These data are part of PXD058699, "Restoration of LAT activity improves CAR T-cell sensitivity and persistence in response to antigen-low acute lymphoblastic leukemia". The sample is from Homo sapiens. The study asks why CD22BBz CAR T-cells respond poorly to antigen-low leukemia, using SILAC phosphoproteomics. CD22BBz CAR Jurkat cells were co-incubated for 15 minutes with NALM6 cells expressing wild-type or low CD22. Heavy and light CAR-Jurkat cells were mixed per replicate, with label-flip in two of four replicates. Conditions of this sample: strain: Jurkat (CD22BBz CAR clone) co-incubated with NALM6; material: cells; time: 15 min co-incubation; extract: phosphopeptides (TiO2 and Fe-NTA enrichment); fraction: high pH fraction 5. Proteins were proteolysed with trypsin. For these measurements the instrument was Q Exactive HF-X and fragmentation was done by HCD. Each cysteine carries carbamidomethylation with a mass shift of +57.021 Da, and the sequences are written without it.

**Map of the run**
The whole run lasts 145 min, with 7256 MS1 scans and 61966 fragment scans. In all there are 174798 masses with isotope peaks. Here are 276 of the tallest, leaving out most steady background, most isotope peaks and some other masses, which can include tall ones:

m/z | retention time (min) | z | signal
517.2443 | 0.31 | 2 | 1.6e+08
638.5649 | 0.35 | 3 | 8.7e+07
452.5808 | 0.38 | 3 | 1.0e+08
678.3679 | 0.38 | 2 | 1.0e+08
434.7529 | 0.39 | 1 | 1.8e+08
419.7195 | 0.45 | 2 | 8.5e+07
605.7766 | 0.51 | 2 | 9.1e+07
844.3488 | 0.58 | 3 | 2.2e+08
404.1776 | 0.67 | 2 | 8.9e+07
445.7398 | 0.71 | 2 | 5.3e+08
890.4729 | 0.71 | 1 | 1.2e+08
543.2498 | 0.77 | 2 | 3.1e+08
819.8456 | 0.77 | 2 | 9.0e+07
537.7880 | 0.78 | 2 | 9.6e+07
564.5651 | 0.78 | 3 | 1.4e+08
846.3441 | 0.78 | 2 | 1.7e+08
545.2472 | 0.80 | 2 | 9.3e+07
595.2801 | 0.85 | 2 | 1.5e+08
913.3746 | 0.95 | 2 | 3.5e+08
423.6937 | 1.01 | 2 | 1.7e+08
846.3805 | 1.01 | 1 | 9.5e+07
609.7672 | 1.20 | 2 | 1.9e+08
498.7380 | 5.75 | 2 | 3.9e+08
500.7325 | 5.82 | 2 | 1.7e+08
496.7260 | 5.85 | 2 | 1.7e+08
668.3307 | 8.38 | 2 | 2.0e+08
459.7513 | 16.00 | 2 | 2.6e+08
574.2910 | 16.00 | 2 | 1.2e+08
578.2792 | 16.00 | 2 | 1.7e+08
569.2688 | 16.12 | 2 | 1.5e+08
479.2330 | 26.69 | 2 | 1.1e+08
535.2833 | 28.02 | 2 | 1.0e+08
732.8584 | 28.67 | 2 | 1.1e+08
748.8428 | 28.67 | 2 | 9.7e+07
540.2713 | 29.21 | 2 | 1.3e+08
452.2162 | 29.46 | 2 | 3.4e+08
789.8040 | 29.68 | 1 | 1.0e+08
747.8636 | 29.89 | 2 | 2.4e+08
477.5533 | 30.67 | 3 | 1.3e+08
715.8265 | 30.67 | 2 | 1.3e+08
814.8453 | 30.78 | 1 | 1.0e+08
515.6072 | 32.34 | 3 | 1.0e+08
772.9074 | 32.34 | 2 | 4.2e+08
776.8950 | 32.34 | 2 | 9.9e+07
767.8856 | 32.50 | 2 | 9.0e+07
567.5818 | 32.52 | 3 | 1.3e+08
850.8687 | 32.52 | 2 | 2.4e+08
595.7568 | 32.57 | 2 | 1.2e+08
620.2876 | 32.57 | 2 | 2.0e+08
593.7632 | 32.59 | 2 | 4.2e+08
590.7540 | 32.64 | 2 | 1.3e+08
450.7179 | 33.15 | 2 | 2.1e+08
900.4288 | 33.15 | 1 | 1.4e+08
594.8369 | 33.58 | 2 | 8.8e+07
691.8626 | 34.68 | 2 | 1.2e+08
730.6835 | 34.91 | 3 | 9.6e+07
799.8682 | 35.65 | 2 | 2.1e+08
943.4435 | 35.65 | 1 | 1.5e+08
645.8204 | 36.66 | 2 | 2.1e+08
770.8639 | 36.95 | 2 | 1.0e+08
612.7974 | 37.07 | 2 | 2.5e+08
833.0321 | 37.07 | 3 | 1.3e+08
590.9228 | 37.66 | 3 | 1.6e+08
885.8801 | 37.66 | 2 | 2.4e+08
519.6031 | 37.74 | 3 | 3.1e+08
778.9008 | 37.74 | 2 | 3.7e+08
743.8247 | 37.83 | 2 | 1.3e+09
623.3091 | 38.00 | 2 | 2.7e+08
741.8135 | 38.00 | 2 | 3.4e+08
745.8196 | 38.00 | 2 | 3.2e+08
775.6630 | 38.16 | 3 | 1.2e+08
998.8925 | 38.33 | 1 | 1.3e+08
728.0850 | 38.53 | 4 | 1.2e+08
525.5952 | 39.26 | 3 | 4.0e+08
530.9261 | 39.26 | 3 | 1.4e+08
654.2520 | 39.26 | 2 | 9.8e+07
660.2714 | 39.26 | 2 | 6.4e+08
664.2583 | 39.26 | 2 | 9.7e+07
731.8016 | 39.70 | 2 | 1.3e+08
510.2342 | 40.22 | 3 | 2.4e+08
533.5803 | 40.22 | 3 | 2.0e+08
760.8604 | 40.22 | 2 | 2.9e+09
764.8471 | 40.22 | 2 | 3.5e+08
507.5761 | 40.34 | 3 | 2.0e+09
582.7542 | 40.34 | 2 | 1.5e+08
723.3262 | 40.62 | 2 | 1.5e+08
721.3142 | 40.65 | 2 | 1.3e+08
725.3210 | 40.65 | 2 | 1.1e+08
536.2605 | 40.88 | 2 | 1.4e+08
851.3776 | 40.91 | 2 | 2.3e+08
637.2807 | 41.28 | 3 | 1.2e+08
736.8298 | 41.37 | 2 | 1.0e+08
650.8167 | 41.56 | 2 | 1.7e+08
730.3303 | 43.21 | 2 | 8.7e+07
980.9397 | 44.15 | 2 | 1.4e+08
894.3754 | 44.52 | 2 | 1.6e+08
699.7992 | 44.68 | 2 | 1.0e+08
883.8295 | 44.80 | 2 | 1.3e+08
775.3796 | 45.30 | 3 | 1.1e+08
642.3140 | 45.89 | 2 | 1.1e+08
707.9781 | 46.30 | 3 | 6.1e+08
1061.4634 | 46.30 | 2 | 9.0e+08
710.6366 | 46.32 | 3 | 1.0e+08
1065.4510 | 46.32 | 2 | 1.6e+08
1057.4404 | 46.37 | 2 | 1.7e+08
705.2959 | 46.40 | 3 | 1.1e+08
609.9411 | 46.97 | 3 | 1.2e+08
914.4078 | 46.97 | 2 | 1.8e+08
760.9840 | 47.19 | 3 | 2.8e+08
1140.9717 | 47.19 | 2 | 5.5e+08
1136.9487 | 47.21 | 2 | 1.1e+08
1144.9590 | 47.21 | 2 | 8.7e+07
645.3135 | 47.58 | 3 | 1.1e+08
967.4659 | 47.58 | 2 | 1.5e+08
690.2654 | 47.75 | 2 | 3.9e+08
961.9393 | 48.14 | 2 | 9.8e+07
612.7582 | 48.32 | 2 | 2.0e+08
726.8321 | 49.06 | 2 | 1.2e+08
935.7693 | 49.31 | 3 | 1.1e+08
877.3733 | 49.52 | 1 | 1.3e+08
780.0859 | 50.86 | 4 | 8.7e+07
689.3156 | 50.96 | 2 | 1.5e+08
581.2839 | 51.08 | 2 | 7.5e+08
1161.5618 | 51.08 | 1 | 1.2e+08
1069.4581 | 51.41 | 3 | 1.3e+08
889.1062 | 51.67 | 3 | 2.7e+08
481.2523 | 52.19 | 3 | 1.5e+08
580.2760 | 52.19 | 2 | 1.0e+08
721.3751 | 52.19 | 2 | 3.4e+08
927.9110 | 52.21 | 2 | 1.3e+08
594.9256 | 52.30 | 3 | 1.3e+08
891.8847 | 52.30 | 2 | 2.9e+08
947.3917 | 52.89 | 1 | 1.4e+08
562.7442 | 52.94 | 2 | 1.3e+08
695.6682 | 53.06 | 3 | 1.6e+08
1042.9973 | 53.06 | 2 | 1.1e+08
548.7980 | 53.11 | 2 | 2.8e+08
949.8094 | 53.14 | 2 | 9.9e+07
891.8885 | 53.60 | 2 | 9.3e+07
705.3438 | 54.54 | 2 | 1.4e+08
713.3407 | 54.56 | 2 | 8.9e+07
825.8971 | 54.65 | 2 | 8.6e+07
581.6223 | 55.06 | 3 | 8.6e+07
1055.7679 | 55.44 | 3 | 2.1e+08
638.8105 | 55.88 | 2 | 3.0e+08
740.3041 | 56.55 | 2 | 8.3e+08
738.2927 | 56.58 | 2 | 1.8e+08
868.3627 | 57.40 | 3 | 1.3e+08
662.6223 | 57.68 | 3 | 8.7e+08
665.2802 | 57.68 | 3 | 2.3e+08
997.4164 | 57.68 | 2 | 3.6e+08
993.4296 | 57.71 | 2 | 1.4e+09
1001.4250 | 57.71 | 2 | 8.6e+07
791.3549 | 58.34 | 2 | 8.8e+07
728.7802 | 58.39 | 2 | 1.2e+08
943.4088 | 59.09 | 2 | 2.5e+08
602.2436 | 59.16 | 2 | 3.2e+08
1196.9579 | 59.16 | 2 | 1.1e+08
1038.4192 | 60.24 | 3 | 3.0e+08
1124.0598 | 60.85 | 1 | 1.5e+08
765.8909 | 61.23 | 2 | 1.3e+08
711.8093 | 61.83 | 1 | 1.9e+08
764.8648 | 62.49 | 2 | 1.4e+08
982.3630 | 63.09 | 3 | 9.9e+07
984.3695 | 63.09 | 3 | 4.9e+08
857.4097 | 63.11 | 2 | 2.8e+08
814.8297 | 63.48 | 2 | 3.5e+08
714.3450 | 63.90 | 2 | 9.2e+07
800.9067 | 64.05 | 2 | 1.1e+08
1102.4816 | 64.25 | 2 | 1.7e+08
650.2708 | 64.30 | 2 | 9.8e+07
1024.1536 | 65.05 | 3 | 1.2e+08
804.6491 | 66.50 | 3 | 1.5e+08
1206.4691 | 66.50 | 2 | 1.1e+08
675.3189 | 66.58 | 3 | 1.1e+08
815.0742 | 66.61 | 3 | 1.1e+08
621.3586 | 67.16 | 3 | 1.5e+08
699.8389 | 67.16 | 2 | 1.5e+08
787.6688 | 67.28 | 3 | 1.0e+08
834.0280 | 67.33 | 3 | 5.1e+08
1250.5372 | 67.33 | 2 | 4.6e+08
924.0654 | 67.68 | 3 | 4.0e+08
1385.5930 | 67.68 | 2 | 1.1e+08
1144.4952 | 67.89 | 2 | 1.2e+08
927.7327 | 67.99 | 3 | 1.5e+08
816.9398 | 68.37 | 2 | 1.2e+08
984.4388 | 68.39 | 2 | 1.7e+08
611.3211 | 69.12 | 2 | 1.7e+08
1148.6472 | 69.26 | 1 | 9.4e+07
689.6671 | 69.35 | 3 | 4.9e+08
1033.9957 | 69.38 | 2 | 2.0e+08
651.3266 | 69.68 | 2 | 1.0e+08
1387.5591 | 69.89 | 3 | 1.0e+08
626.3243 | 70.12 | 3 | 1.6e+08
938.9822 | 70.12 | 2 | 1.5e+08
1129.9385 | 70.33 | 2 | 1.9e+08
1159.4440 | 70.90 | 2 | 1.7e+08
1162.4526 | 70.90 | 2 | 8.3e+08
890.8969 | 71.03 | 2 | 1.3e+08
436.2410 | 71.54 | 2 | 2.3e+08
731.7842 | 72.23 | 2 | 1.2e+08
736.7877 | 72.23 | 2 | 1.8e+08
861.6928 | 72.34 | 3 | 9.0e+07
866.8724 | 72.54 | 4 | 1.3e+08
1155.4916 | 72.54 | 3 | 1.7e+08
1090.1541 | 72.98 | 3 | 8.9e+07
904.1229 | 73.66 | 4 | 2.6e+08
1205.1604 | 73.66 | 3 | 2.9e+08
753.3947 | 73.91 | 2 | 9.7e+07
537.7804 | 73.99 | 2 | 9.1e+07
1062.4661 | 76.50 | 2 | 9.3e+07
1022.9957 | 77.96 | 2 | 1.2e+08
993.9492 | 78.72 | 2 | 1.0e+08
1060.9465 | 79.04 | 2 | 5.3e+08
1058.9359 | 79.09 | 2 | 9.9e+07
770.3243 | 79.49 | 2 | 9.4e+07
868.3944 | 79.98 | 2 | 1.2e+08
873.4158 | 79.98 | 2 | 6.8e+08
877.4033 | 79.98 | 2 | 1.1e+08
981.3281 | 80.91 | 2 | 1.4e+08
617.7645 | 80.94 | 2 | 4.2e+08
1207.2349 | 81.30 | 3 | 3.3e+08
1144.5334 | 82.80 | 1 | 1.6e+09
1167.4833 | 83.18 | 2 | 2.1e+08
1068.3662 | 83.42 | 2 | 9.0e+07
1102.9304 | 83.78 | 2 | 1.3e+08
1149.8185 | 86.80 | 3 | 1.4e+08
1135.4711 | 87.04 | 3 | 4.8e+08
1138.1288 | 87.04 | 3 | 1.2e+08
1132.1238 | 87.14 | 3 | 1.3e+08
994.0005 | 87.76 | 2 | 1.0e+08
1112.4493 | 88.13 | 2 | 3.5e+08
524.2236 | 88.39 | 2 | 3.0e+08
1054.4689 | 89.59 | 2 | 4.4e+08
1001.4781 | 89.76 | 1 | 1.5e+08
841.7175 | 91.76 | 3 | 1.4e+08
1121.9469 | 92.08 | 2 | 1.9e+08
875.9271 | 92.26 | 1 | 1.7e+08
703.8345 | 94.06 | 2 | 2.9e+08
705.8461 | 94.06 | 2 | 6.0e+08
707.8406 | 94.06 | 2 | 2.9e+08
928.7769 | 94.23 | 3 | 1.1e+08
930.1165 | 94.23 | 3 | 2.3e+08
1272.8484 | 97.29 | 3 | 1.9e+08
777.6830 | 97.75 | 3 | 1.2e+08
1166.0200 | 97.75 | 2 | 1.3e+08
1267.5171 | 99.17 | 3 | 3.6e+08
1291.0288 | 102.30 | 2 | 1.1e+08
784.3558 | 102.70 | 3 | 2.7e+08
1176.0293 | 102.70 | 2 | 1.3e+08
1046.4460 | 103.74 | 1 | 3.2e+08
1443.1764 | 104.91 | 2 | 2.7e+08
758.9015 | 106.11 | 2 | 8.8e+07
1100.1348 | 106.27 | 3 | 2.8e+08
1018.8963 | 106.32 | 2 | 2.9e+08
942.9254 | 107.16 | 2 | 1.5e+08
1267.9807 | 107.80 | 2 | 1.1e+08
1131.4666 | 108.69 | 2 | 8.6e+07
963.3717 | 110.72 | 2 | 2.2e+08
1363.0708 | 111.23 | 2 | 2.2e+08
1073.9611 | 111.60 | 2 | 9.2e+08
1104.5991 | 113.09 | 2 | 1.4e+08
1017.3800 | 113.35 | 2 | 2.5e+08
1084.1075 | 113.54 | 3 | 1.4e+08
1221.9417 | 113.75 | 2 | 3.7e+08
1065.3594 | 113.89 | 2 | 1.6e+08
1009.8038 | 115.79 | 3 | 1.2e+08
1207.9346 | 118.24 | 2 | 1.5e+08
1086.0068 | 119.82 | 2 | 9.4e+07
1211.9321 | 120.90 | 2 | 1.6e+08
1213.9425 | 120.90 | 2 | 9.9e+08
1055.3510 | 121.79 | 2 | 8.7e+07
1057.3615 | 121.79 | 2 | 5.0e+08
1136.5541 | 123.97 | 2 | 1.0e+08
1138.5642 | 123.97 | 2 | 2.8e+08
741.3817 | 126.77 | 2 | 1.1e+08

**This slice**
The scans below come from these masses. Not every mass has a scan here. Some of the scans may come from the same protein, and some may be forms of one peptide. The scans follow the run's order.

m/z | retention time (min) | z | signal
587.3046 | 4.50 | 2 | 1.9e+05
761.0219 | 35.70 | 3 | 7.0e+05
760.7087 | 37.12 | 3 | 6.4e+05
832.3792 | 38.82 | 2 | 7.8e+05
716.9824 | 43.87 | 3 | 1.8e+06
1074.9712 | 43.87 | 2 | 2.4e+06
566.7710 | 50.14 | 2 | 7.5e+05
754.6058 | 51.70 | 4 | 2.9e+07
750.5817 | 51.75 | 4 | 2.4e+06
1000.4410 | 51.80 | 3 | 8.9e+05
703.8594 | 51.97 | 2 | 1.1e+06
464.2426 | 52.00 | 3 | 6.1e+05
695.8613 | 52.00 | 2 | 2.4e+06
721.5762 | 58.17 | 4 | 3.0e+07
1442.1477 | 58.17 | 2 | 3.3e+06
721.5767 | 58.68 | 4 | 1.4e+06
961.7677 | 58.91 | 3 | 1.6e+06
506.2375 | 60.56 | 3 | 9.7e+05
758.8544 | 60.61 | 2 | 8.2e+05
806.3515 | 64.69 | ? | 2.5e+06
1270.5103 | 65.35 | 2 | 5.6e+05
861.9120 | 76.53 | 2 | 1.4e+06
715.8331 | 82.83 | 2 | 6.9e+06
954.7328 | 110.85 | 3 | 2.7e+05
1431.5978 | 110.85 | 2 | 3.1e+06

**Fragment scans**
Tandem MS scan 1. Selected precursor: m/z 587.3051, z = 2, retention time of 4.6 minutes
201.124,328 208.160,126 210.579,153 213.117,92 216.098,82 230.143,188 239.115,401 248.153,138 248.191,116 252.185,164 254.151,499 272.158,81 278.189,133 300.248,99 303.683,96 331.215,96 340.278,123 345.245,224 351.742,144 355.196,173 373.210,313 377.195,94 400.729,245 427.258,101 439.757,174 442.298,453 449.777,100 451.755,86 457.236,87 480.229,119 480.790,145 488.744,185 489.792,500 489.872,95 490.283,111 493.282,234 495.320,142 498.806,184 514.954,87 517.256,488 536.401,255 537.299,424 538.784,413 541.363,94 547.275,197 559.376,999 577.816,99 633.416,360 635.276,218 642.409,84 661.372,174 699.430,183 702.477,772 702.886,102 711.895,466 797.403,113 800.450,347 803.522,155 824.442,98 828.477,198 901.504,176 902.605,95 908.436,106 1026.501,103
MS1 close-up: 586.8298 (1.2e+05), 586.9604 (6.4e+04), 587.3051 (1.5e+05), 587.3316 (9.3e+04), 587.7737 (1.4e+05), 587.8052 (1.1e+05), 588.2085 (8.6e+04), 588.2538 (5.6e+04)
Candidate sequences: {"DK[Label:2H(4)]EGT[Phospho]PPLTK[Label:2H(4)]": "secure, 99%"}
Annotation:
230.143	b2-H2O
248.153	b2
252.185	y2
377.195	b3
480.790	y9-H3PO4^2
517.256	b5-H3PO4
541.363	y5-H2O
559.376	y5
642.409	y6-H3PO4
699.430	y7-H3PO4
797.403	y7
824.442	b8-H3PO4
828.477	y8-H3PO4
908.436	y8-H2O

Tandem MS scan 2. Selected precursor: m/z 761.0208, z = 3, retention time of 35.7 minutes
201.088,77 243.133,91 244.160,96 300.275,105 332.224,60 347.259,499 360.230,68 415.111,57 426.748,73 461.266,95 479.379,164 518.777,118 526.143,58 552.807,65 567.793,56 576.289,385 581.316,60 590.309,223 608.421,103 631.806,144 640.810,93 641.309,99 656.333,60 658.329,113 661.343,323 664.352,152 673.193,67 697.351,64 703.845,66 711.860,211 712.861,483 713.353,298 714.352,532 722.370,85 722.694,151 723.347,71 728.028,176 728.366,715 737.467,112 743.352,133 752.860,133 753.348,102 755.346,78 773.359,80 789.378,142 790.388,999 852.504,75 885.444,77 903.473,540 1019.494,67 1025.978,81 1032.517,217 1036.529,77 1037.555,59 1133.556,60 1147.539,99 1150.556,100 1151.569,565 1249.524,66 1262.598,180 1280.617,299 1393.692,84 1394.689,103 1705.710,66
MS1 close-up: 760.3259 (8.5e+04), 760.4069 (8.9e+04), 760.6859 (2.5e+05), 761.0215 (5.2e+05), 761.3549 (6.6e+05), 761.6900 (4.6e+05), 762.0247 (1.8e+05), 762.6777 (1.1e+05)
Candidate sequences: {"K[Label:2H(4)]GAAEEAELEDS[Phospho]DDEEK[Label:2H(4)]PVK[Label:2H(4)]": "secure, 99%"}
Annotation:
201.088	internal-AE
243.133	internal-EL
244.160	b3-NH3
332.224	b4
347.259	y3
360.230	y6-H2O^2
426.748	y7^2
461.266	b5
479.379	y4
518.777	y9-H3PO4^2
576.289	y10-H3PO4^2
590.309	b6
608.421	y5
640.810	y11-H3PO4^2
641.309	y11-H3PO4^2 iso1
661.343	b7
697.351	y12-H3PO4^2
728.366	parent-H3PO4^3
737.467	y6
755.346	parent-NH3^3
773.359	b8-NH3
790.388	b8
903.473	b9
1025.978	y19-H3PO4^2
1032.517	b10
1036.529	y9-H3PO4
1147.539	b11
1151.569	y10-H3PO4
1280.617	y11-H3PO4
1393.692	y12-H3PO4
1394.689	y12-H3PO4 iso1

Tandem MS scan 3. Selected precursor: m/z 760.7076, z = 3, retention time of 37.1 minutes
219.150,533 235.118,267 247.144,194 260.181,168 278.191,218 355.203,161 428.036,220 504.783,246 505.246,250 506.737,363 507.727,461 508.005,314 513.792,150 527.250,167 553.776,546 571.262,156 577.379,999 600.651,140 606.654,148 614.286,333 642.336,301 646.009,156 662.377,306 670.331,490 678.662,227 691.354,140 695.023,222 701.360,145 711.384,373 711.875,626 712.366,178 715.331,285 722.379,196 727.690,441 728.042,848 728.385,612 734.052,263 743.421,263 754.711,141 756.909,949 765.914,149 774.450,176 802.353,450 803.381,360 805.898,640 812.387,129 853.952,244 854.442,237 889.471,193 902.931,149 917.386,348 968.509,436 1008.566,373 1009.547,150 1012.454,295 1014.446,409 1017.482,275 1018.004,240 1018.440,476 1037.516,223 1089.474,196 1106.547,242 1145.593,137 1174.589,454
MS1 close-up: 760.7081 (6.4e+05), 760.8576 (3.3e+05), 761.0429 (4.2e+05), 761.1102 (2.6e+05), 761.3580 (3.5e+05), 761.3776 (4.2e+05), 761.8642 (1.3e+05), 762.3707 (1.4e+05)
Candidate sequences: no reliable match

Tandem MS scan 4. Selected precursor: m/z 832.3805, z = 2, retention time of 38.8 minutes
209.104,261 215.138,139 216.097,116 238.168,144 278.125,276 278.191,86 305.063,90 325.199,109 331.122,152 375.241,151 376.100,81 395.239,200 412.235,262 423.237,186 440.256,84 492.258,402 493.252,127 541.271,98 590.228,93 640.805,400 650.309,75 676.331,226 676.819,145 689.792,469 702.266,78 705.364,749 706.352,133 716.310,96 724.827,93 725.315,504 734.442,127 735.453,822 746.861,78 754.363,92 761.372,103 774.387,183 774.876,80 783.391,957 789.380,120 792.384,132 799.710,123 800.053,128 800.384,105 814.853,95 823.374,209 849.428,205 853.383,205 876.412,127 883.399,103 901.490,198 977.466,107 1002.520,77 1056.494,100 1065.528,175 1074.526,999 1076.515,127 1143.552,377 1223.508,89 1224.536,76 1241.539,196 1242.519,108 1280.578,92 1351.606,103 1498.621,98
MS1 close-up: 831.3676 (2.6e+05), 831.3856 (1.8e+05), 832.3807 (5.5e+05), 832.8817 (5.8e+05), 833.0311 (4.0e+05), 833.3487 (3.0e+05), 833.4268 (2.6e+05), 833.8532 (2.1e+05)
Candidate sequences: {"TIAHS[Phospho]PTSFTESSSK[Label:2H(4)]": "secure, 99%"}
Annotation:
209.104	internal-AH
215.138	b2
238.168	y2
305.063	internal-HS[Phospho]
325.199	y3
376.100	internal-AHS[Phospho]
395.239	a4
412.235	y4
423.237	b4
492.258	b5-H3PO4
541.271	y5
590.228	b5
640.805	y12-H3PO4^2
676.331	y13-H3PO4^2
689.792	y12^2
716.310	y13-H2O^2
725.315	y13^2
783.391	parent-H3PO4^2
789.380	y7
823.374	parent-H2O^2
876.412	y8
977.466	y9
1056.494	y10-H2O
1074.526	y10
1143.552	y11-H3PO4
1223.508	y11-H2O
1241.539	y11
1280.578	y12-H3PO4

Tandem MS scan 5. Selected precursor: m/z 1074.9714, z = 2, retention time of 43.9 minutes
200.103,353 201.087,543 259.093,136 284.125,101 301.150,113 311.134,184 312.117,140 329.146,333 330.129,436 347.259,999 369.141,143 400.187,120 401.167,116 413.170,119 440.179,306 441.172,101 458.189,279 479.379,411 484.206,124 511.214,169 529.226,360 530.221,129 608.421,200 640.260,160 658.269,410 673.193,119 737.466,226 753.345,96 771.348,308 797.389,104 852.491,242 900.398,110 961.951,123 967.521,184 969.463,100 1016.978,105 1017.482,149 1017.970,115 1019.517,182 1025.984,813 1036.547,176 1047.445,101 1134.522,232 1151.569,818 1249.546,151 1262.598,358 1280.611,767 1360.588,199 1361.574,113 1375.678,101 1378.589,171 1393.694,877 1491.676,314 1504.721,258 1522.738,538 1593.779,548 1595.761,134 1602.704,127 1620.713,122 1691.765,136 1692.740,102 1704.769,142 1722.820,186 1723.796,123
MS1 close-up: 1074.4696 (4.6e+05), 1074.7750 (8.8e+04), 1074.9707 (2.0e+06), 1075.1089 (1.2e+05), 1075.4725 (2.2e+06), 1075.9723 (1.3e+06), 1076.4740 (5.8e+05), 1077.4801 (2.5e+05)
Compared with scan 2, this peptide measures about 132.11 Da lighter. Recurring here: that scan's y3, y4, y5 and y6. Shifted by that mass: that scan's b5 to 329.146 (b4 here), b6 to 458.189 (b5 here), b7 to 529.226 (b6 here), b8 to 658.269 (b7 here), b9 to 771.348 (b8 here).
Candidate sequences: {"GAAEEAELEDS[Phospho]DDEEK[Label:2H(4)]PVK[Label:2H(4)]": "secure, 99%"}
Annotation:
200.103	b3
201.087	internal-AE
259.093	internal-EE
301.150	a4
311.134	b4-H2O
312.117	internal-AEE-H2O
329.146	b4
330.129	internal-AEE
347.259	y3
401.167	internal-AAEE
440.179	b5-H2O
458.189	b5
479.379	y4
511.214	b6-H2O
529.226	b6
608.421	y5
640.260	b7-H2O
658.269	b7
737.466	y6
753.345	b8-H2O
771.348	b8
797.389	y14-H3PO4^2
852.491	y7
900.398	b9
961.951	y17-H3PO4^2
967.521	y8
1025.984	parent-H3PO4^2
1036.547	y9-H3PO4
1134.522	y9
1151.569	y10-H3PO4
1249.546	y10
1280.611	y11-H3PO4
1360.588	y11-H2O
1378.589	y11
1393.694	y12-H3PO4
1491.676	y12
1522.738	y13-H3PO4
1593.779	y14-H3PO4
1602.704	y13-H2O
1620.713	y13
1691.765	y14
1722.820	y15-H3PO4

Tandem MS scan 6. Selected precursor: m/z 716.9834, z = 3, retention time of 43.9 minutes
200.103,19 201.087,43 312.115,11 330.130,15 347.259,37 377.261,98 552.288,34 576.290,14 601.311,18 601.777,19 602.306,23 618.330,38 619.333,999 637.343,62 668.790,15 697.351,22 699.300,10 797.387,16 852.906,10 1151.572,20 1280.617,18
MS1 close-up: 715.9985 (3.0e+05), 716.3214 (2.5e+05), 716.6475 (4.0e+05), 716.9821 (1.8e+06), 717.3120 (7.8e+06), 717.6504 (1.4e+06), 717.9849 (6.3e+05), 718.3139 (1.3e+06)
Candidate sequences: {"GAAEEAELEDS[Phospho]DDEEK[Label:2H(4)]PVK[Label:2H(4)]": "probable, 90%"}
Annotation:
200.103	b3
347.259	y3
576.290	y10-H3PO4^2
697.351	y12-H3PO4^2
797.387	y14-H3PO4^2
1151.572	y10-H3PO4
1280.617	y11-H3PO4

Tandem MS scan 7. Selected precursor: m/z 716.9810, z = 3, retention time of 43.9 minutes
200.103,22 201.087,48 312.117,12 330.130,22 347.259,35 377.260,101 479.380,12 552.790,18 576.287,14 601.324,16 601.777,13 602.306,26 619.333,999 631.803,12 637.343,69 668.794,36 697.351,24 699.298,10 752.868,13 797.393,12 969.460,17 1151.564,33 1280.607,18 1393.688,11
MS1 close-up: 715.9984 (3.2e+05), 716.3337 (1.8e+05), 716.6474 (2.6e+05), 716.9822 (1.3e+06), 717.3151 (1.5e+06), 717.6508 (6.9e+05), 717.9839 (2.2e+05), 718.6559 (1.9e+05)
The same neutral mass as scan 5, at another charge and at about the same time. Shared peaks include that scan's b3, y3 and y4.
Candidate sequences: {"GAAEEAELEDS[Phospho]DDEEK[Label:2H(4)]PVK[Label:2H(4)]": "probable, 90%"}
Annotation:
200.103	b3
347.259	y3
479.380	y4
576.287	y10-H3PO4^2
697.351	y12-H3PO4^2
797.393	y14-H3PO4^2
1151.564	y10-H3PO4
1280.607	y11-H3PO4
1393.688	y12-H3PO4

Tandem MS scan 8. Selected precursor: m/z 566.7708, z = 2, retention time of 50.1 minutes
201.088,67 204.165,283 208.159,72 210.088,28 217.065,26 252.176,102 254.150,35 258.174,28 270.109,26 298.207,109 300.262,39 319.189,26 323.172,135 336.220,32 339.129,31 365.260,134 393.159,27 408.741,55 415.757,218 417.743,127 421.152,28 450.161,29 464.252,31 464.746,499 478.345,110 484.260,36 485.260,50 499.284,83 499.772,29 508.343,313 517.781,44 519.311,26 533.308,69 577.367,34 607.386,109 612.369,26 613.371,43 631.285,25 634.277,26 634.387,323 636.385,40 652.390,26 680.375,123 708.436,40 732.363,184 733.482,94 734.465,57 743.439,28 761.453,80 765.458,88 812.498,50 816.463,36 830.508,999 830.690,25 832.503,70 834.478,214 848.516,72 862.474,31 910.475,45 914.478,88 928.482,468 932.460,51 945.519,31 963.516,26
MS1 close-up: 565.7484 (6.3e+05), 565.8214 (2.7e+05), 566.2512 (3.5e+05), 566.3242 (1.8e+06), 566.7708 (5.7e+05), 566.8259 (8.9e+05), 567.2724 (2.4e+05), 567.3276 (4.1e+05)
Candidate sequences: {"AES[Phospho]GTELLAR[Label:13C(6)]": "secure, 99%"}
Annotation:
201.088	b2
252.176	y2
270.109	b3-H3PO4
365.260	y3
417.743	y8-H3PO4^2
478.345	y4
517.781	parent-H3PO4^2
607.386	y5
708.436	y6
765.458	y7
834.478	y8-H3PO4
932.460	y8
963.516	y9-H3PO4

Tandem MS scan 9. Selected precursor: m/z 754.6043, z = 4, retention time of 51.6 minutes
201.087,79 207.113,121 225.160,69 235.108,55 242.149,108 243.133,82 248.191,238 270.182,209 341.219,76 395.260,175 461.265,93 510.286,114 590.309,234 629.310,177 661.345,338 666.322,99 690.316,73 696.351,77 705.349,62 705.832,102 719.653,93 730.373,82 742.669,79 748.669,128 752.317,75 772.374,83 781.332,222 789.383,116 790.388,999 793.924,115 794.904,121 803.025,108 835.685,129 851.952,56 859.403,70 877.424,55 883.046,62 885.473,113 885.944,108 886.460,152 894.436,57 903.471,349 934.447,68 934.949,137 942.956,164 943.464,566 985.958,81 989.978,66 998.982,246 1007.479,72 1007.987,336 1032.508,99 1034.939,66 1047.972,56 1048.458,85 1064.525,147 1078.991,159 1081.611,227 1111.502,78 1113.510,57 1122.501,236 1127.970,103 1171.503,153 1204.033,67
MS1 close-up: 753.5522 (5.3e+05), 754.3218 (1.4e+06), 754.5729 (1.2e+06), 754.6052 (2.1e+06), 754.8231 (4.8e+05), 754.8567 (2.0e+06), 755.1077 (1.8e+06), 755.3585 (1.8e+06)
Compared with scan 2, this peptide measures about 734.35 Da heavier. Recurring here: scan 2's b5, b6, b7, b8, b9 and b10. Shifted by that mass, divided by the ion's charge: scan 2's y3 to 1081.611 (y9 here), y7^2 to 793.924 (y13^2 here).
Candidate sequences: {"K[Label:2H(4)]GAAEEAELEDS[Phospho]DDEEK[Label:2H(4)]PVK[Label:2H(4)]QDDFPK[Label:2H(4)]": "probable, 90%"}
Annotation:
201.087	internal-AE
243.133	internal-EL
248.191	y2
395.260	y3
461.265	b5
510.286	y4
590.309	b6
661.345	b7
772.374	b8-H2O
790.388	b8
793.924	y13^2
885.944	y15-H3PO4^2
903.471	b9
943.464	y16-H3PO4^2
1007.987	y17-H3PO4^2
1032.508	b10
1047.972	y17-H2O^2
1048.458	y17-NH3^2
1064.525	y18-H3PO4^2
1081.611	y9
1113.510	y18^2

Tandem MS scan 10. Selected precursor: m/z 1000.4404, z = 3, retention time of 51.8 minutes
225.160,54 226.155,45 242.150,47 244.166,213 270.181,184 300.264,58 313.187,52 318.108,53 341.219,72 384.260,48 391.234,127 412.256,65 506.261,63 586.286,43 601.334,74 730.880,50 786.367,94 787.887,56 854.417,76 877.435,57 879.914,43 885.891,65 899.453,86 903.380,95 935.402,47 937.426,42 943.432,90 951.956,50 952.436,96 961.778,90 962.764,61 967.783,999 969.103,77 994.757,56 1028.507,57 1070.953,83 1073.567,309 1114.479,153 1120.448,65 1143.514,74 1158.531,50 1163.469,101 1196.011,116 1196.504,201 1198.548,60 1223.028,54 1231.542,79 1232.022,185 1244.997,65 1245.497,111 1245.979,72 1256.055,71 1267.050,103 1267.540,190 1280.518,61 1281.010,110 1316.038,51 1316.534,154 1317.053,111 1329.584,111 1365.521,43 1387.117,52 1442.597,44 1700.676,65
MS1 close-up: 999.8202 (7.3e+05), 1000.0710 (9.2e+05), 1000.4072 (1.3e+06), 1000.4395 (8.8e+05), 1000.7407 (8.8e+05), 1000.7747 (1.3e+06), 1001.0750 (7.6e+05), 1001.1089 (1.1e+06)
Candidate sequences: {"KGAAEEAELEDS[Phospho]DDEEKPVKQDDFPK": "secure, 99%"}
Annotation:
226.155	y2-H2O
244.166	y2
391.234	y3
506.261	y4
586.286	b6
601.334	y10^2
786.367	b8
787.887	y13^2
877.435	y7
879.914	y15-H3PO4^2
899.453	b9
937.426	y16-H3PO4^2
967.783	parent-H3PO4^3
994.757	parent-NH3^3
1028.507	b10
1073.567	y9
1143.514	b11
1158.531	y20-H3PO4^2
1163.469	y19-NH3^2
1198.548	b22-H3PO4^2
1256.055	b23-H3PO4^2
1329.584	b24-H3PO4^2
1387.117	y25-H3PO4^2
1442.597	b14-H3PO4
1700.676	b16-H3PO4

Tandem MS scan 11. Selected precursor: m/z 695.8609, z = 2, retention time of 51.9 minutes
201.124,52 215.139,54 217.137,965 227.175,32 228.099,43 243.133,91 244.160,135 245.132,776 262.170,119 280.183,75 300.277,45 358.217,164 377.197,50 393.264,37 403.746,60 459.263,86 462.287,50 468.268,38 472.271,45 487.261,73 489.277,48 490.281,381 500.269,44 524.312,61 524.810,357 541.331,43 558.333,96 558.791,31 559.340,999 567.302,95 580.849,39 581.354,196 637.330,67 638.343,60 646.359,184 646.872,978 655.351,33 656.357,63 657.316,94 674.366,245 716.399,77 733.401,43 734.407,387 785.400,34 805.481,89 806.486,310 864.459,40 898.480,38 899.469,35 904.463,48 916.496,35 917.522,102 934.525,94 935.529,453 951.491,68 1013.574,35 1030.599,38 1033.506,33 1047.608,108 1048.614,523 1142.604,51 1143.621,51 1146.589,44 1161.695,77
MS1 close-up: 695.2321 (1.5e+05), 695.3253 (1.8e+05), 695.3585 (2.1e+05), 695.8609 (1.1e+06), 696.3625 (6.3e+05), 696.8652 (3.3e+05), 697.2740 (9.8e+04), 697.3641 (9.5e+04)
Candidate sequences: {"MLIEK[Label:2H(4)]DPS[Phospho]LEK[Label:2H(4)]": "secure, 99%"}
Annotation:
215.139	internal-IE-CO
217.137	a2
227.175	internal-LI
243.133	internal-IE
245.132	b2
262.170	y2-H2O
280.183	y2
358.217	b3
377.197	internal-EK[Label:2H(4)]D
393.264	y3
403.746	y7-H3PO4^2
459.263	a4
462.287	y4-H3PO4
468.268	y8-H3PO4^2
487.261	b4
490.281	internal-IEK[Label:2H(4)]D
524.810	y9-H3PO4^2
559.340	y5-H3PO4
581.354	y10-H3PO4^2
646.872	parent-H3PO4^2
657.316	y5
674.366	y6-H3PO4
716.399	b6-H2O
734.407	b6
806.486	y7-H3PO4
904.463	y7
935.529	y8-H3PO4
1033.506	y8
1048.614	y9-H3PO4
1142.604	b10-H3PO4
1146.589	y9
1161.695	y10-H3PO4

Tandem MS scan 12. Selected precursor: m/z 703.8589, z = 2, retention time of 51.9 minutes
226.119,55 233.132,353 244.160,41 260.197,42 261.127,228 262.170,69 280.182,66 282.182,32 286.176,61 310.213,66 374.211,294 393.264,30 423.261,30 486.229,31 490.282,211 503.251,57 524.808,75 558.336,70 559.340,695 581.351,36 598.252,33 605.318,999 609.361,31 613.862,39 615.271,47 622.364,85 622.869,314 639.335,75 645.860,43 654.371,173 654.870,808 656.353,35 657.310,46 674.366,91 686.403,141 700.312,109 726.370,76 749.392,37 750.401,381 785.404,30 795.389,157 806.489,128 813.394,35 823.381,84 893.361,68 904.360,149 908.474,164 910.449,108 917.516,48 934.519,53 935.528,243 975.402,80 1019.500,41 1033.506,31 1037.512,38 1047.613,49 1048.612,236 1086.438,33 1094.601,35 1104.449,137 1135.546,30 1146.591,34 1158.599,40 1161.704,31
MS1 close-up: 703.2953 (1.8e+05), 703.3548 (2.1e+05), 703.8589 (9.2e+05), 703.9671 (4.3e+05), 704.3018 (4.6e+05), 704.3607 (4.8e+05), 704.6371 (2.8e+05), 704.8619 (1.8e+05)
Compared with scan 11, the neutral mass is about 16.00 Da heavier. The peaks in common include scan 11's y2, y3, y5, y8 and y9. Moved by the same mass: that scan's b2 to 261.127, b3 to 374.211, b4 to 503.251, b6 to 750.401.
Candidate sequences: {"M[Oxidation]LIEK[Label:2H(4)]DPS[Phospho]LEK[Label:2H(4)]": "secure, 99%"}
Annotation:
233.132	a2
261.127	b2
262.170	y2-H2O
280.182	y2
310.213	b3-CH4SO
374.211	b3
393.264	y3
490.282	internal-IEK[Label:2H(4)]D
503.251	b4
524.808	y9-H3PO4^2
559.340	y5-H3PO4
581.351	y10-H3PO4^2
654.870	parent-H3PO4^2
657.310	y5
674.366	y6-H3PO4
686.403	b6-CH4SO
750.401	b6
806.489	y7-H3PO4
935.528	y8-H3PO4
1033.506	y8
1048.612	y9-H3PO4
1146.591	y9
1158.599	b10-H3PO4
1161.704	y10-H3PO4

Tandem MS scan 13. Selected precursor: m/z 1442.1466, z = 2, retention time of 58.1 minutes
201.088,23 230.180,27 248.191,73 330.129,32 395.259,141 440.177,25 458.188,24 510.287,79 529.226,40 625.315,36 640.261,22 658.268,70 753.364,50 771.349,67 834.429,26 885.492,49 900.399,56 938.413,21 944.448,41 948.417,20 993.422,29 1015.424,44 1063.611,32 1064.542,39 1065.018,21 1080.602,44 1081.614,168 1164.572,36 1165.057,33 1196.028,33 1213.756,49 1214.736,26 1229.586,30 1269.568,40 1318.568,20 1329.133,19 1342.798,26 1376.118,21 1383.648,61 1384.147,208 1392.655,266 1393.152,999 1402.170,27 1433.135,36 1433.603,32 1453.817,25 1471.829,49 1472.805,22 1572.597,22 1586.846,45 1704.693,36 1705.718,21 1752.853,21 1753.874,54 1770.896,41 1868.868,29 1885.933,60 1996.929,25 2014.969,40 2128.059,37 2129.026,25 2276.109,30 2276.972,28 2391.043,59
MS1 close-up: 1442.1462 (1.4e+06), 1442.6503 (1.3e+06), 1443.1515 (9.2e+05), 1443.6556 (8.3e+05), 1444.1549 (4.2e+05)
Compared with scan 9, this peptide measures about 132.11 Da lighter. Shared peaks include scan 9's y2, y3, y4 and y9. Moved by the same mass: that scan's b6 to 458.188 (b5 here), b7 to 529.226 (b6 here), b8 to 658.268 (b7 here), b9 to 771.349 (b8 here), b10 to 900.399 (b9 here).
Candidate sequences: {"GAAEEAELEDS[Phospho]DDEEK[Label:2H(4)]PVK[Label:2H(4)]QDDFPK[Label:2H(4)]": "secure, 99%"}
Annotation:
201.088	internal-AE
230.180	y2-H2O
248.191	y2
330.129	internal-AEE
395.259	y3
440.177	b5-H2O
458.188	b5
510.287	y4
529.226	b6
625.315	y5
640.261	b7-H2O
658.268	b7
753.364	y6
771.349	b8
885.492	y7
900.399	b9
1015.424	b10
1063.611	y9-H2O
1081.614	y9
1164.572	y20-H3PO4^2
1196.028	b22-H3PO4^2
1269.568	b23-H3PO4^2
1318.568	b23^2
1329.133	y23-H3PO4^2
1393.152	parent-H3PO4^2
1433.135	parent-H2O^2
1453.817	y12-H2O
1471.829	y12
1572.597	b15-H3PO4
1586.846	y13
1704.693	b16-H3PO4
1770.896	y15-H3PO4
1868.868	y15
1885.933	y16-H3PO4
2014.969	y17-H3PO4
2128.059	y18-H3PO4
2391.043	b22-H3PO4

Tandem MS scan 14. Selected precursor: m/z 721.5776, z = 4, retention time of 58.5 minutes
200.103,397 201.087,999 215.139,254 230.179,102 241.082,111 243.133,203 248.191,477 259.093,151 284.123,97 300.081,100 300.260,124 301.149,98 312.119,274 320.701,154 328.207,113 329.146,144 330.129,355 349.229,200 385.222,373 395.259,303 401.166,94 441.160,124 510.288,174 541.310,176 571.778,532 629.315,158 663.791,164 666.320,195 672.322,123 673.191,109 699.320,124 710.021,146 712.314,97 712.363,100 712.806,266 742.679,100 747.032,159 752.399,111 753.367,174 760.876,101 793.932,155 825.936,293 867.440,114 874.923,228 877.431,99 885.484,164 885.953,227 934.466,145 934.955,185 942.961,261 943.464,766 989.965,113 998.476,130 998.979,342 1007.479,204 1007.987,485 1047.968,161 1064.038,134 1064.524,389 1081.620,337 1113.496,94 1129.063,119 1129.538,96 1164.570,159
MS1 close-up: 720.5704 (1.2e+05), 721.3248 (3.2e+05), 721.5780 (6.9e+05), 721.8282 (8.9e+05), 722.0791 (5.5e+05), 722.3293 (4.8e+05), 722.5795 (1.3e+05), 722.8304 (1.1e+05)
The same neutral mass as scan 13, in a different charge state and at about the same time. Shared peaks include that scan's y2, y3, y4, y6, y7 and y9.
Candidate sequences: {"GAAEEAELEDS[Phospho]DDEEK[Label:2H(4)]PVK[Label:2H(4)]QDDFPK[Label:2H(4)]": "secure, 99%"}
Annotation:
200.103	b3
230.179	y2-H2O
248.191	y2
301.149	a4
312.119	internal-AEE-H2O
329.146	b4
330.129	internal-AEE
395.259	y3
401.166	internal-AAEE
510.288	y4
541.310	y9^2
742.679	y18^3
753.367	y6
793.932	y13^2
885.484	y7
885.953	y15-H3PO4^2
934.955	y15^2
943.464	y16-H3PO4^2
1007.987	y17-H3PO4^2
1047.968	y17-H2O^2
1064.524	y18-H3PO4^2
1081.620	y9
1113.496	y18^2
1129.063	y19-H3PO4^2
1164.570	y20-H3PO4^2

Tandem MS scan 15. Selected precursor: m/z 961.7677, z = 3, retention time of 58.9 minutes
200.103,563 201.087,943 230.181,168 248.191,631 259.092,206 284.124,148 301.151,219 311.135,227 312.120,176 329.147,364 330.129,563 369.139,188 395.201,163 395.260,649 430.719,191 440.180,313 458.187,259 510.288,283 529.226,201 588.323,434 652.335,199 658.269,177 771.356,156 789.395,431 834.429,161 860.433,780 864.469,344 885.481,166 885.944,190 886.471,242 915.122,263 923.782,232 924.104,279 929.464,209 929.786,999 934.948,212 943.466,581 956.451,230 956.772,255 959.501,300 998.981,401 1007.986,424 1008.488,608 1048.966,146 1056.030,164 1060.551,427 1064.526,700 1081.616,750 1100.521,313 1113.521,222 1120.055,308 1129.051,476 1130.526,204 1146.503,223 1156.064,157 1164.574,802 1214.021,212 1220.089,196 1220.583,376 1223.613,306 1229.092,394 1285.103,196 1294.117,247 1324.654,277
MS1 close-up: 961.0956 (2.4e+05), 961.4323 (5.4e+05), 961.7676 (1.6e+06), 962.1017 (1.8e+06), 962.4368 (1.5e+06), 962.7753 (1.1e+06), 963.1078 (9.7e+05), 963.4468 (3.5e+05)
Same neutral mass as scan 14, in a different charge state and at about the same time. Shared peaks include that scan's b3, b4, y2, y3, y4, y9, y15^2 and y18^2.
Candidate sequences: {"GAAEEAELEDS[Phospho]DDEEK[Label:2H(4)]PVK[Label:2H(4)]QDDFPK[Label:2H(4)]": "secure, 99%"}
Annotation:
200.103	b3
201.087	internal-AE
230.181	y2-H2O
248.191	y2
259.092	internal-EE
301.151	a4
311.135	b4-H2O
312.120	internal-AEE-H2O
329.147	b4
330.129	internal-AEE
395.260	y3
440.180	b5-H2O
458.187	b5
510.288	y4
529.226	b6
658.269	b7
771.356	b8
885.944	y15-H3PO4^2
934.948	y15^2
943.466	y16-H3PO4^2
1007.986	y17-H3PO4^2
1008.488	y17-H3PO4^2 iso1
1064.526	y18-H3PO4^2
1081.616	y9
1113.521	y18^2
1129.051	y19-H3PO4^2
1164.574	y20-H3PO4^2
1229.092	y21-H3PO4^2

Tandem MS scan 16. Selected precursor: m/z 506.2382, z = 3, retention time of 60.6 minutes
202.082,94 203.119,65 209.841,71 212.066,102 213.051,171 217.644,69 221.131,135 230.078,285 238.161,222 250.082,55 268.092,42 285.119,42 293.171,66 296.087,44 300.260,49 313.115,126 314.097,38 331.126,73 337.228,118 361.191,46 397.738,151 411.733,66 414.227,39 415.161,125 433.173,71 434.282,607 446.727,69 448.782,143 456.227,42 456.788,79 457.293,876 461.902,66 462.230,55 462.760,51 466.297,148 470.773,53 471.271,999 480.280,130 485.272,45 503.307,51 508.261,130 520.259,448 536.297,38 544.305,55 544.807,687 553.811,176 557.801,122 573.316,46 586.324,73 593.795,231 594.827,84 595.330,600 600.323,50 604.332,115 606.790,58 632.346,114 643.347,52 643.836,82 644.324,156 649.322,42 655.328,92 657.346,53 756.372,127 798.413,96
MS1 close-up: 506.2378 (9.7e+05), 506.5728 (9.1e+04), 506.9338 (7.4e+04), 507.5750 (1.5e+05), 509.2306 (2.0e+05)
Candidate sequences: {"DNTFFR[Label:13C(6)]ES[Phospho]PVGR[Label:13C(6)]": "secure, 99%"}
Annotation:
202.082	a2
212.066	b2-H2O
213.051	b2-NH3
217.644	y4^2
221.131	y2-NH3
230.078	b2
238.161	y2
313.115	b3-H2O
314.097	b3-NH3
331.126	b3
337.228	y3
397.738	y7-H3PO4^2
434.282	y4
446.727	y7^2
471.271	y8-H3PO4^2
503.307	y5-H3PO4
520.259	y8^2
544.807	y9-H3PO4^2
593.795	y9^2
595.330	y10-H3PO4^2
632.346	y6-H3PO4
644.324	y10^2

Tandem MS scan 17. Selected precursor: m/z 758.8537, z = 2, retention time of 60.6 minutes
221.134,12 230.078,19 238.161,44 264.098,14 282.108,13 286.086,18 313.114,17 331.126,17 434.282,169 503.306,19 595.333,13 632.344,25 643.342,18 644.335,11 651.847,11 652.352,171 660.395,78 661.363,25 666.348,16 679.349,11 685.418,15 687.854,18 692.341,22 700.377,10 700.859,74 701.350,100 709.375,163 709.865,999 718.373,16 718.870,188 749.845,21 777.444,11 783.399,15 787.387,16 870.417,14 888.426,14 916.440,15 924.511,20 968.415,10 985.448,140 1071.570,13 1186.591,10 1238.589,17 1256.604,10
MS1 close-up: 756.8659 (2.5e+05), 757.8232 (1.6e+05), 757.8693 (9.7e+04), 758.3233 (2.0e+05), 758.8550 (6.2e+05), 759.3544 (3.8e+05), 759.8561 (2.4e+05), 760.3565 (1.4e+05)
The same neutral mass as scan 16, in a different charge state and at about the same time. Shared peaks include that scan's b2, b3, y2 and y4.
Candidate sequences: {"DNTFFR[Label:13C(6)]ES[Phospho]PVGR[Label:13C(6)]": "secure, 99%"}
Annotation:
221.134	y2-NH3
230.078	b2
238.161	y2
313.114	b3-H2O
331.126	b3
434.282	y4
503.306	y5-H3PO4
595.333	y10-H3PO4^2
632.344	y6-H3PO4
652.352	y11-H3PO4^2
692.341	y11-H2O^2
701.350	y11^2
709.865	parent-H3PO4^2
749.845	parent-H2O^2
787.387	b6
916.440	b7
985.448	b8-H3PO4
1186.591	y9
1238.589	b11-H3PO4

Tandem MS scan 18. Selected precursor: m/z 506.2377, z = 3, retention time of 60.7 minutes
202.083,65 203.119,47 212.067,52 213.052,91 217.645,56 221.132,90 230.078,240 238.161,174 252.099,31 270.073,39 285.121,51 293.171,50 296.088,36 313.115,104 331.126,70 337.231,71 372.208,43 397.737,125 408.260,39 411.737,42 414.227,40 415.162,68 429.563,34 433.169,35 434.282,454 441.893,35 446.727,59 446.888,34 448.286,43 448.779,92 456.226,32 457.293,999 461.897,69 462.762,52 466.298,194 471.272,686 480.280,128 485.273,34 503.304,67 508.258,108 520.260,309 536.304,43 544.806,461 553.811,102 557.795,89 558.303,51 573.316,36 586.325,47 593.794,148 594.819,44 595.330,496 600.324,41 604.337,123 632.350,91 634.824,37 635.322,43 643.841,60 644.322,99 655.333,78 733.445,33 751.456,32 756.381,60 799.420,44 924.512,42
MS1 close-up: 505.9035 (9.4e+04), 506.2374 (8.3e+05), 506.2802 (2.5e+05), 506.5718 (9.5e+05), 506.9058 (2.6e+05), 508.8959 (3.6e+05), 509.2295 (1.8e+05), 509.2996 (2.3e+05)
The same precursor as scan 16 and at about the same time. The peaks in common include that scan's y2, y3, y4, y4^2, y7^2, y8^2, y9^2 and y10^2.
Candidate sequences: {"DNTFFR[Label:13C(6)]ES[Phospho]PVGR[Label:13C(6)]": "secure, 99%"}
Annotation:
202.083	a2
212.067	b2-H2O
213.052	b2-NH3
217.645	y4^2
221.132	y2-NH3
230.078	b2
238.161	y2
313.115	b3-H2O
331.126	b3
337.231	y3
397.737	y7-H3PO4^2
434.282	y4
446.727	y7^2
471.272	y8-H3PO4^2
503.304	y5-H3PO4
520.260	y8^2
544.806	y9-H3PO4^2
593.794	y9^2
595.330	y10-H3PO4^2
632.350	y6-H3PO4
635.322	y10-H2O^2
644.322	y10^2

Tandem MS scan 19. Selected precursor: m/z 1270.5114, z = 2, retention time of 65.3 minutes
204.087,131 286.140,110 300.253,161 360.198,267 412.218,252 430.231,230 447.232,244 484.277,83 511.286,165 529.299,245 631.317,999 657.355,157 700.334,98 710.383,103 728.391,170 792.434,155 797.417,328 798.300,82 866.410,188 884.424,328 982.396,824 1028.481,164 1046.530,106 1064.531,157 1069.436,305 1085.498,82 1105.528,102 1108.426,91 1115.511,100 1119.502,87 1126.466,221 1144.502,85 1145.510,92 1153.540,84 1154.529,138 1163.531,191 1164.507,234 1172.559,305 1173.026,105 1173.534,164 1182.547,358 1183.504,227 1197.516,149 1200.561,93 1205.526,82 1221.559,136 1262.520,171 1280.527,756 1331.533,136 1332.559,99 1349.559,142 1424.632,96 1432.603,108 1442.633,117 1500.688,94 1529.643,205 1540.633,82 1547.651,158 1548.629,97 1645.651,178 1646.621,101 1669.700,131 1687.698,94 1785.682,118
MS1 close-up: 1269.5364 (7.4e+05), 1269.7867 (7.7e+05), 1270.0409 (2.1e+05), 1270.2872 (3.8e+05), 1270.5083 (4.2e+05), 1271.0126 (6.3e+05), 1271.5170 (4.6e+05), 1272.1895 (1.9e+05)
Candidate sequences: {"ALSSAVQAS[Phospho]PTS[Phospho]PGGSPSS[Phospho]PSSGQR": "secure, 98%"}
Annotation:
360.198	y3
412.218	b5-H2O
430.231	b5
447.232	y4
511.286	b6-H2O
529.299	b6
631.317	y6
657.355	b7
700.334	y7-H3PO4
710.383	b8-H2O
728.391	b8
797.417	b9-H3PO4
798.300	y7
884.424	y9-H3PO4
982.396	y9
1028.481	y11-H3PO4
1069.436	y10
1085.498	y12-H3PO4
1108.426	y11-H2O
1126.466	y11
1182.547	y13-H3PO4
1262.520	y13-H2O
1280.527	y13
1349.559	y14-H3PO4
1540.633	b16-H2O
1547.651	y16-H3PO4
1645.651	y16
1785.682	y18-H3PO4

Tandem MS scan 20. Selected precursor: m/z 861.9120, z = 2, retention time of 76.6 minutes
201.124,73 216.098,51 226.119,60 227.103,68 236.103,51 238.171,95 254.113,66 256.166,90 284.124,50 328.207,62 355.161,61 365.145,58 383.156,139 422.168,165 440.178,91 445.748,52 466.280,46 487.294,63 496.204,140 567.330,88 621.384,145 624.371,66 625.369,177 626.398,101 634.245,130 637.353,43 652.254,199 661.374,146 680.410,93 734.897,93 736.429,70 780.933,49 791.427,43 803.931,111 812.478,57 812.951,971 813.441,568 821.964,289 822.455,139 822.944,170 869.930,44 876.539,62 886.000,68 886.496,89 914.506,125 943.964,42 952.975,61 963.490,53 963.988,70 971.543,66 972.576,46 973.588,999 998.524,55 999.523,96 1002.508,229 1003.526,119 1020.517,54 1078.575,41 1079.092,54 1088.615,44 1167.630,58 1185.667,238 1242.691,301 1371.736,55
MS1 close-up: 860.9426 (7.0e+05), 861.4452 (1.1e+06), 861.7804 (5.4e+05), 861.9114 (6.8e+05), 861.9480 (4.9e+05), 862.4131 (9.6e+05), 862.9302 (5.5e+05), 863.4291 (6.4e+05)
Candidate sequences: {"SS[Phospho]PEGPDPPVLTEVSK[Label:2H(4)]": "uncertain, 55%", "S[Phospho]SPEGPDPPVLTEVSK[Label:2H(4)]": "uncertain, 45%"}
The fragments leave the site open.
Annotation under the best match:
238.171	y2
254.113	b3-H3PO4
284.124	internal-PEG
383.156	b4-H3PO4
440.178	b5-H3PO4
466.280	y4
487.294	y9^2
496.204	internal-PEGPD
567.330	y5
637.353	internal-PPVLTE
652.254	b7-H3PO4
680.410	y6
734.897	y14^2
876.539	y8
973.588	y9
1088.615	y10
1185.667	y11
1242.691	y12
1371.736	y13

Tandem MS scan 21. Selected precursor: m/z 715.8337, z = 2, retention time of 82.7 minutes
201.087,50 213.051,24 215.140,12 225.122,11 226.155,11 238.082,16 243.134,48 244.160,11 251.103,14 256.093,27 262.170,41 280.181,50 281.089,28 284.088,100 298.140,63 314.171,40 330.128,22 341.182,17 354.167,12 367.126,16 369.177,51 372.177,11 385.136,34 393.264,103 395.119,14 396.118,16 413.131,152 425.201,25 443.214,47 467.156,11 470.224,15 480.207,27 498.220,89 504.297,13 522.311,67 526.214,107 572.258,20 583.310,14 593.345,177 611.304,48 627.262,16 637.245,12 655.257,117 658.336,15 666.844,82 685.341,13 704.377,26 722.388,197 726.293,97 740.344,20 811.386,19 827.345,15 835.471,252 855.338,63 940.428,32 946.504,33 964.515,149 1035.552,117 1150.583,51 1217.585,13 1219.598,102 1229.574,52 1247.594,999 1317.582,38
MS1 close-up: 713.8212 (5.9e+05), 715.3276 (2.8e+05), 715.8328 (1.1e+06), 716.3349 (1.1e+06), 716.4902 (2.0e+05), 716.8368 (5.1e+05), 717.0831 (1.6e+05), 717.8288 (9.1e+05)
Candidate sequences: {"IS[Phospho]DAELEAELEK[Label:2H(4)]": "secure, 99%"}
Annotation:
201.087	internal-AE
215.140	internal-EL-CO
225.122	internal-EL-H2O
243.134	internal-EL
262.170	y2-H2O
280.181	y2
281.089	b2
298.140	b3-H3PO4
314.171	internal-AEL
330.128	internal-EAE
354.167	internal-ELE-H2O
369.177	b4-H3PO4
372.177	internal-ELE
393.264	y3
396.118	b3
443.214	internal-AELE
467.156	b4
498.220	b5-H3PO4
504.297	y4-H2O
522.311	y4
593.345	y5
611.304	b6-H3PO4
666.844	parent-H3PO4^2
704.377	y6-H2O
722.388	y6
740.344	b7-H3PO4
811.386	b8-H3PO4
835.471	y7
940.428	b9-H3PO4
946.504	y8-H2O
964.515	y8
1035.552	y9
1150.583	y10
1219.598	y11-H3PO4
1317.582	y11

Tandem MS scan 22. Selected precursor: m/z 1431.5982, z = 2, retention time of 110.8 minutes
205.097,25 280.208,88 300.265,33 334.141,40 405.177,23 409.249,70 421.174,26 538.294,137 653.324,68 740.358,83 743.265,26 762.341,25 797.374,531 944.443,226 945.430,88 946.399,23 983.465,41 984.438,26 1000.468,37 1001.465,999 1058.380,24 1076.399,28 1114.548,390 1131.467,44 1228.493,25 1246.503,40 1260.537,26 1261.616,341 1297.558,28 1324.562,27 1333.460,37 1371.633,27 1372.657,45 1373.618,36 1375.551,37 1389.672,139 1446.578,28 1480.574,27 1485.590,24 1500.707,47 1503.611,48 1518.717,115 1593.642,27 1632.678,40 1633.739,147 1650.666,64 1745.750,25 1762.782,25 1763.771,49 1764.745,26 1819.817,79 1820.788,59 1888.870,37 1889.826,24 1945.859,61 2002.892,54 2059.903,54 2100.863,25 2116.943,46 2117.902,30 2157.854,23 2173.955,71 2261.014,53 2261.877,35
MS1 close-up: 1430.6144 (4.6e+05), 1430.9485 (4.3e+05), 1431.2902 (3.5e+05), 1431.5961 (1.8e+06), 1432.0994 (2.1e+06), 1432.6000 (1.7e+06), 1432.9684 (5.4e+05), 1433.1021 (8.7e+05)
Candidate sequences: {"AVFGESGGGGGS[Phospho]GEDEQFLGFGSDEEVR[Label:13C(6)]": "secure, 99%"}
Annotation:
205.097	internal-FG
280.208	y2
334.141	internal-FGE
405.177	internal-EQF
409.249	y3
421.174	internal-FGES
538.294	y4
653.324	y5
740.358	y6
762.341	b9
797.374	y7
944.443	y8
983.465	y9-H2O
984.438	y9-NH3
1001.465	y9
1114.548	y10
1131.467	b14-H3PO4
1246.503	b15-H3PO4
1261.616	y11
1297.558	y26-H3PO4^2
1372.657	y12-NH3
1375.551	b16-H3PO4
1389.672	y12
1500.707	y13-H2O
1503.611	b17-H3PO4
1518.717	y13
1633.739	y14
1650.666	b18-H3PO4
1745.750	y15-NH3
1762.782	y15
1763.771	b19-H3PO4
1819.817	y16
1820.788	b20-H3PO4
1945.859	y18-H3PO4
2002.892	y19-H3PO4
2059.903	y20-H3PO4
2100.863	y19
2116.943	y21-H3PO4
2157.854	y20
2173.955	y22-H3PO4

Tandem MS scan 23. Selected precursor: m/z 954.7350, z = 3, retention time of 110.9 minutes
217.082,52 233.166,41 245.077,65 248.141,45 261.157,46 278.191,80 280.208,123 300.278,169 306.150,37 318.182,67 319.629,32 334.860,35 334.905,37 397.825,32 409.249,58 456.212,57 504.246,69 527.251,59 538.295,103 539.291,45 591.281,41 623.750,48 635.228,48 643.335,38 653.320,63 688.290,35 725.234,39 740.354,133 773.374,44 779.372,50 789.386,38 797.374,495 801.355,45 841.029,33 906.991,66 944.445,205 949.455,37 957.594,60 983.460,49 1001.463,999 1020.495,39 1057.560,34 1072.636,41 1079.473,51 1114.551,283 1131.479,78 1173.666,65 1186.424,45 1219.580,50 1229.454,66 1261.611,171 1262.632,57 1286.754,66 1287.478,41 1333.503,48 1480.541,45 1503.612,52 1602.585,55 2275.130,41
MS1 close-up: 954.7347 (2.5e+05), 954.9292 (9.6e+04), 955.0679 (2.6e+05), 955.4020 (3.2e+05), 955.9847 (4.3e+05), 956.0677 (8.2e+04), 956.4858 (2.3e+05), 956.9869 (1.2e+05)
Same neutral mass as scan 22, in a different charge state and at about the same time. Recurring here: that scan's y4, y5, y6, y7, y8, y9, y10 and y11.
Candidate sequences: {"AVFGESGGGGGS[Phospho]GEDEQFLGFGSDEEVR[Label:13C(6)]": "favoured, 80%", "AVFGES[Phospho]GGGGGSGEDEQFLGFGSDEEVR[Label:13C(6)]": "outside chance, 20%"}
The fragments leave the site open.
Annotation under the best match:
217.082	internal-ES
245.077	internal-ED
280.208	y2
318.182	b3
409.249	y3
504.246	b5
538.295	y4
591.281	b6
653.320	y5
740.354	y6
779.372	y7-H2O
797.374	y7
801.355	b10-H2O
944.445	y8
983.460	y9-H2O
1001.463	y9
1114.551	y10
1131.479	b14-H3PO4
1229.454	b14
1261.611	y11
1503.612	b17-H3PO4

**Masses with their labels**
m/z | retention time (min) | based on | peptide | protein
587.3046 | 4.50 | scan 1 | DK[Label:2H(4)]EGT[Phospho]PPLTK[Label:2H(4)] | KMT2A
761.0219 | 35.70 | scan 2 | K[Label:2H(4)]GAAEEAELEDS[Phospho]DDEEK[Label:2H(4)]PVK[Label:2H(4)] | TFIP11
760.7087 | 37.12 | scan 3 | unlabelled | -
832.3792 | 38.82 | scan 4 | TIAHS[Phospho]PTSFTESSSK[Label:2H(4)] | KMT2A
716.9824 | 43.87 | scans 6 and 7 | GAAEEAELEDS[Phospho]DDEEK[Label:2H(4)]PVK[Label:2H(4)] | TFIP11
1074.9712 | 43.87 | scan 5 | GAAEEAELEDS[Phospho]DDEEK[Label:2H(4)]PVK[Label:2H(4)] | TFIP11
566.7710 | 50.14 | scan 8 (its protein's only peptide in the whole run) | AES[Phospho]GTELLAR[Label:13C(6)] | XRCC2 (rests on one peptide)
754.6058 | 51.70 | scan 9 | K[Label:2H(4)]GAAEEAELEDS[Phospho]DDEEK[Label:2H(4)]PVK[Label:2H(4)]QDDFPK[Label:2H(4)] | TFIP11
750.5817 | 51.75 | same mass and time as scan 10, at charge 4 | KGAAEEAELEDS[Phospho]DDEEKPVKQDDFPK | TFIP11
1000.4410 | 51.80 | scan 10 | KGAAEEAELEDS[Phospho]DDEEKPVKQDDFPK | TFIP11
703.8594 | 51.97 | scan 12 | M[Oxidation]LIEK[Label:2H(4)]DPS[Phospho]LEK[Label:2H(4)] | PPHLN1
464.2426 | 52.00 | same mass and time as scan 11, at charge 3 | MLIEK[Label:2H(4)]DPS[Phospho]LEK[Label:2H(4)] | PPHLN1
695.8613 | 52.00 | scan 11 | MLIEK[Label:2H(4)]DPS[Phospho]LEK[Label:2H(4)] | PPHLN1
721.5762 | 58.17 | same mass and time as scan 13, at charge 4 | GAAEEAELEDS[Phospho]DDEEK[Label:2H(4)]PVK[Label:2H(4)]QDDFPK[Label:2H(4)] | TFIP11
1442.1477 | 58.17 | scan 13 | GAAEEAELEDS[Phospho]DDEEK[Label:2H(4)]PVK[Label:2H(4)]QDDFPK[Label:2H(4)] | TFIP11
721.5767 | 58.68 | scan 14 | GAAEEAELEDS[Phospho]DDEEK[Label:2H(4)]PVK[Label:2H(4)]QDDFPK[Label:2H(4)] | TFIP11
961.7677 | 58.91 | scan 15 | GAAEEAELEDS[Phospho]DDEEK[Label:2H(4)]PVK[Label:2H(4)]QDDFPK[Label:2H(4)] | TFIP11
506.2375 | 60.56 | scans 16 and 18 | DNTFFR[Label:13C(6)]ES[Phospho]PVGR[Label:13C(6)] | PPHLN1
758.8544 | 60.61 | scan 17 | DNTFFR[Label:13C(6)]ES[Phospho]PVGR[Label:13C(6)] | PPHLN1
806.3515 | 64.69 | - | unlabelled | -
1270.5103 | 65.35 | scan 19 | ALSSAVQAS[Phospho]PTS[Phospho]PGGSPSS[Phospho]PSSGQR | KMT2A
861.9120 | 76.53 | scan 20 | SS[Phospho]PEGPDPPVLTEVSK[Label:2H(4)] (site uncertain) | KMT2A
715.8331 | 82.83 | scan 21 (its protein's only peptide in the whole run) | IS[Phospho]DAELEAELEK[Label:2H(4)] | CHMP7 (rests on one peptide)
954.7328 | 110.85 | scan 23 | AVFGESGGGGGS[Phospho]GEDEQFLGFGSDEEVR[Label:13C(6)] (site uncertain) | KMT2A
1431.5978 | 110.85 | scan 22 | AVFGESGGGGGS[Phospho]GEDEQFLGFGSDEEVR[Label:13C(6)] | KMT2A

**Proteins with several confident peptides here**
- Scans 1, 4, 19, 20, 22 and 23: 5 peptides of Histone-lysine N-methyltransferase 2A (KMT2A, Q03164). These scans cover residues 131-158, 333-342, 1684-1699, 2094-2108 and 3500-3524 of its 3969 residues.
- Scans 2, 5, 6, 7, 9, 10, 13, 14 and 15: 4 peptides of Tuftelin-interacting protein 11 (TFIP11, Q9UBB9). These scans cover residues 87-112 of its 837 residues.
- Scans 11, 12, 16, 17 and 18: 2 peptides of Periphilin-1 (PPHLN1, Q8NEY8). These scans cover residues 126-137 and 318-328 of its 458 residues.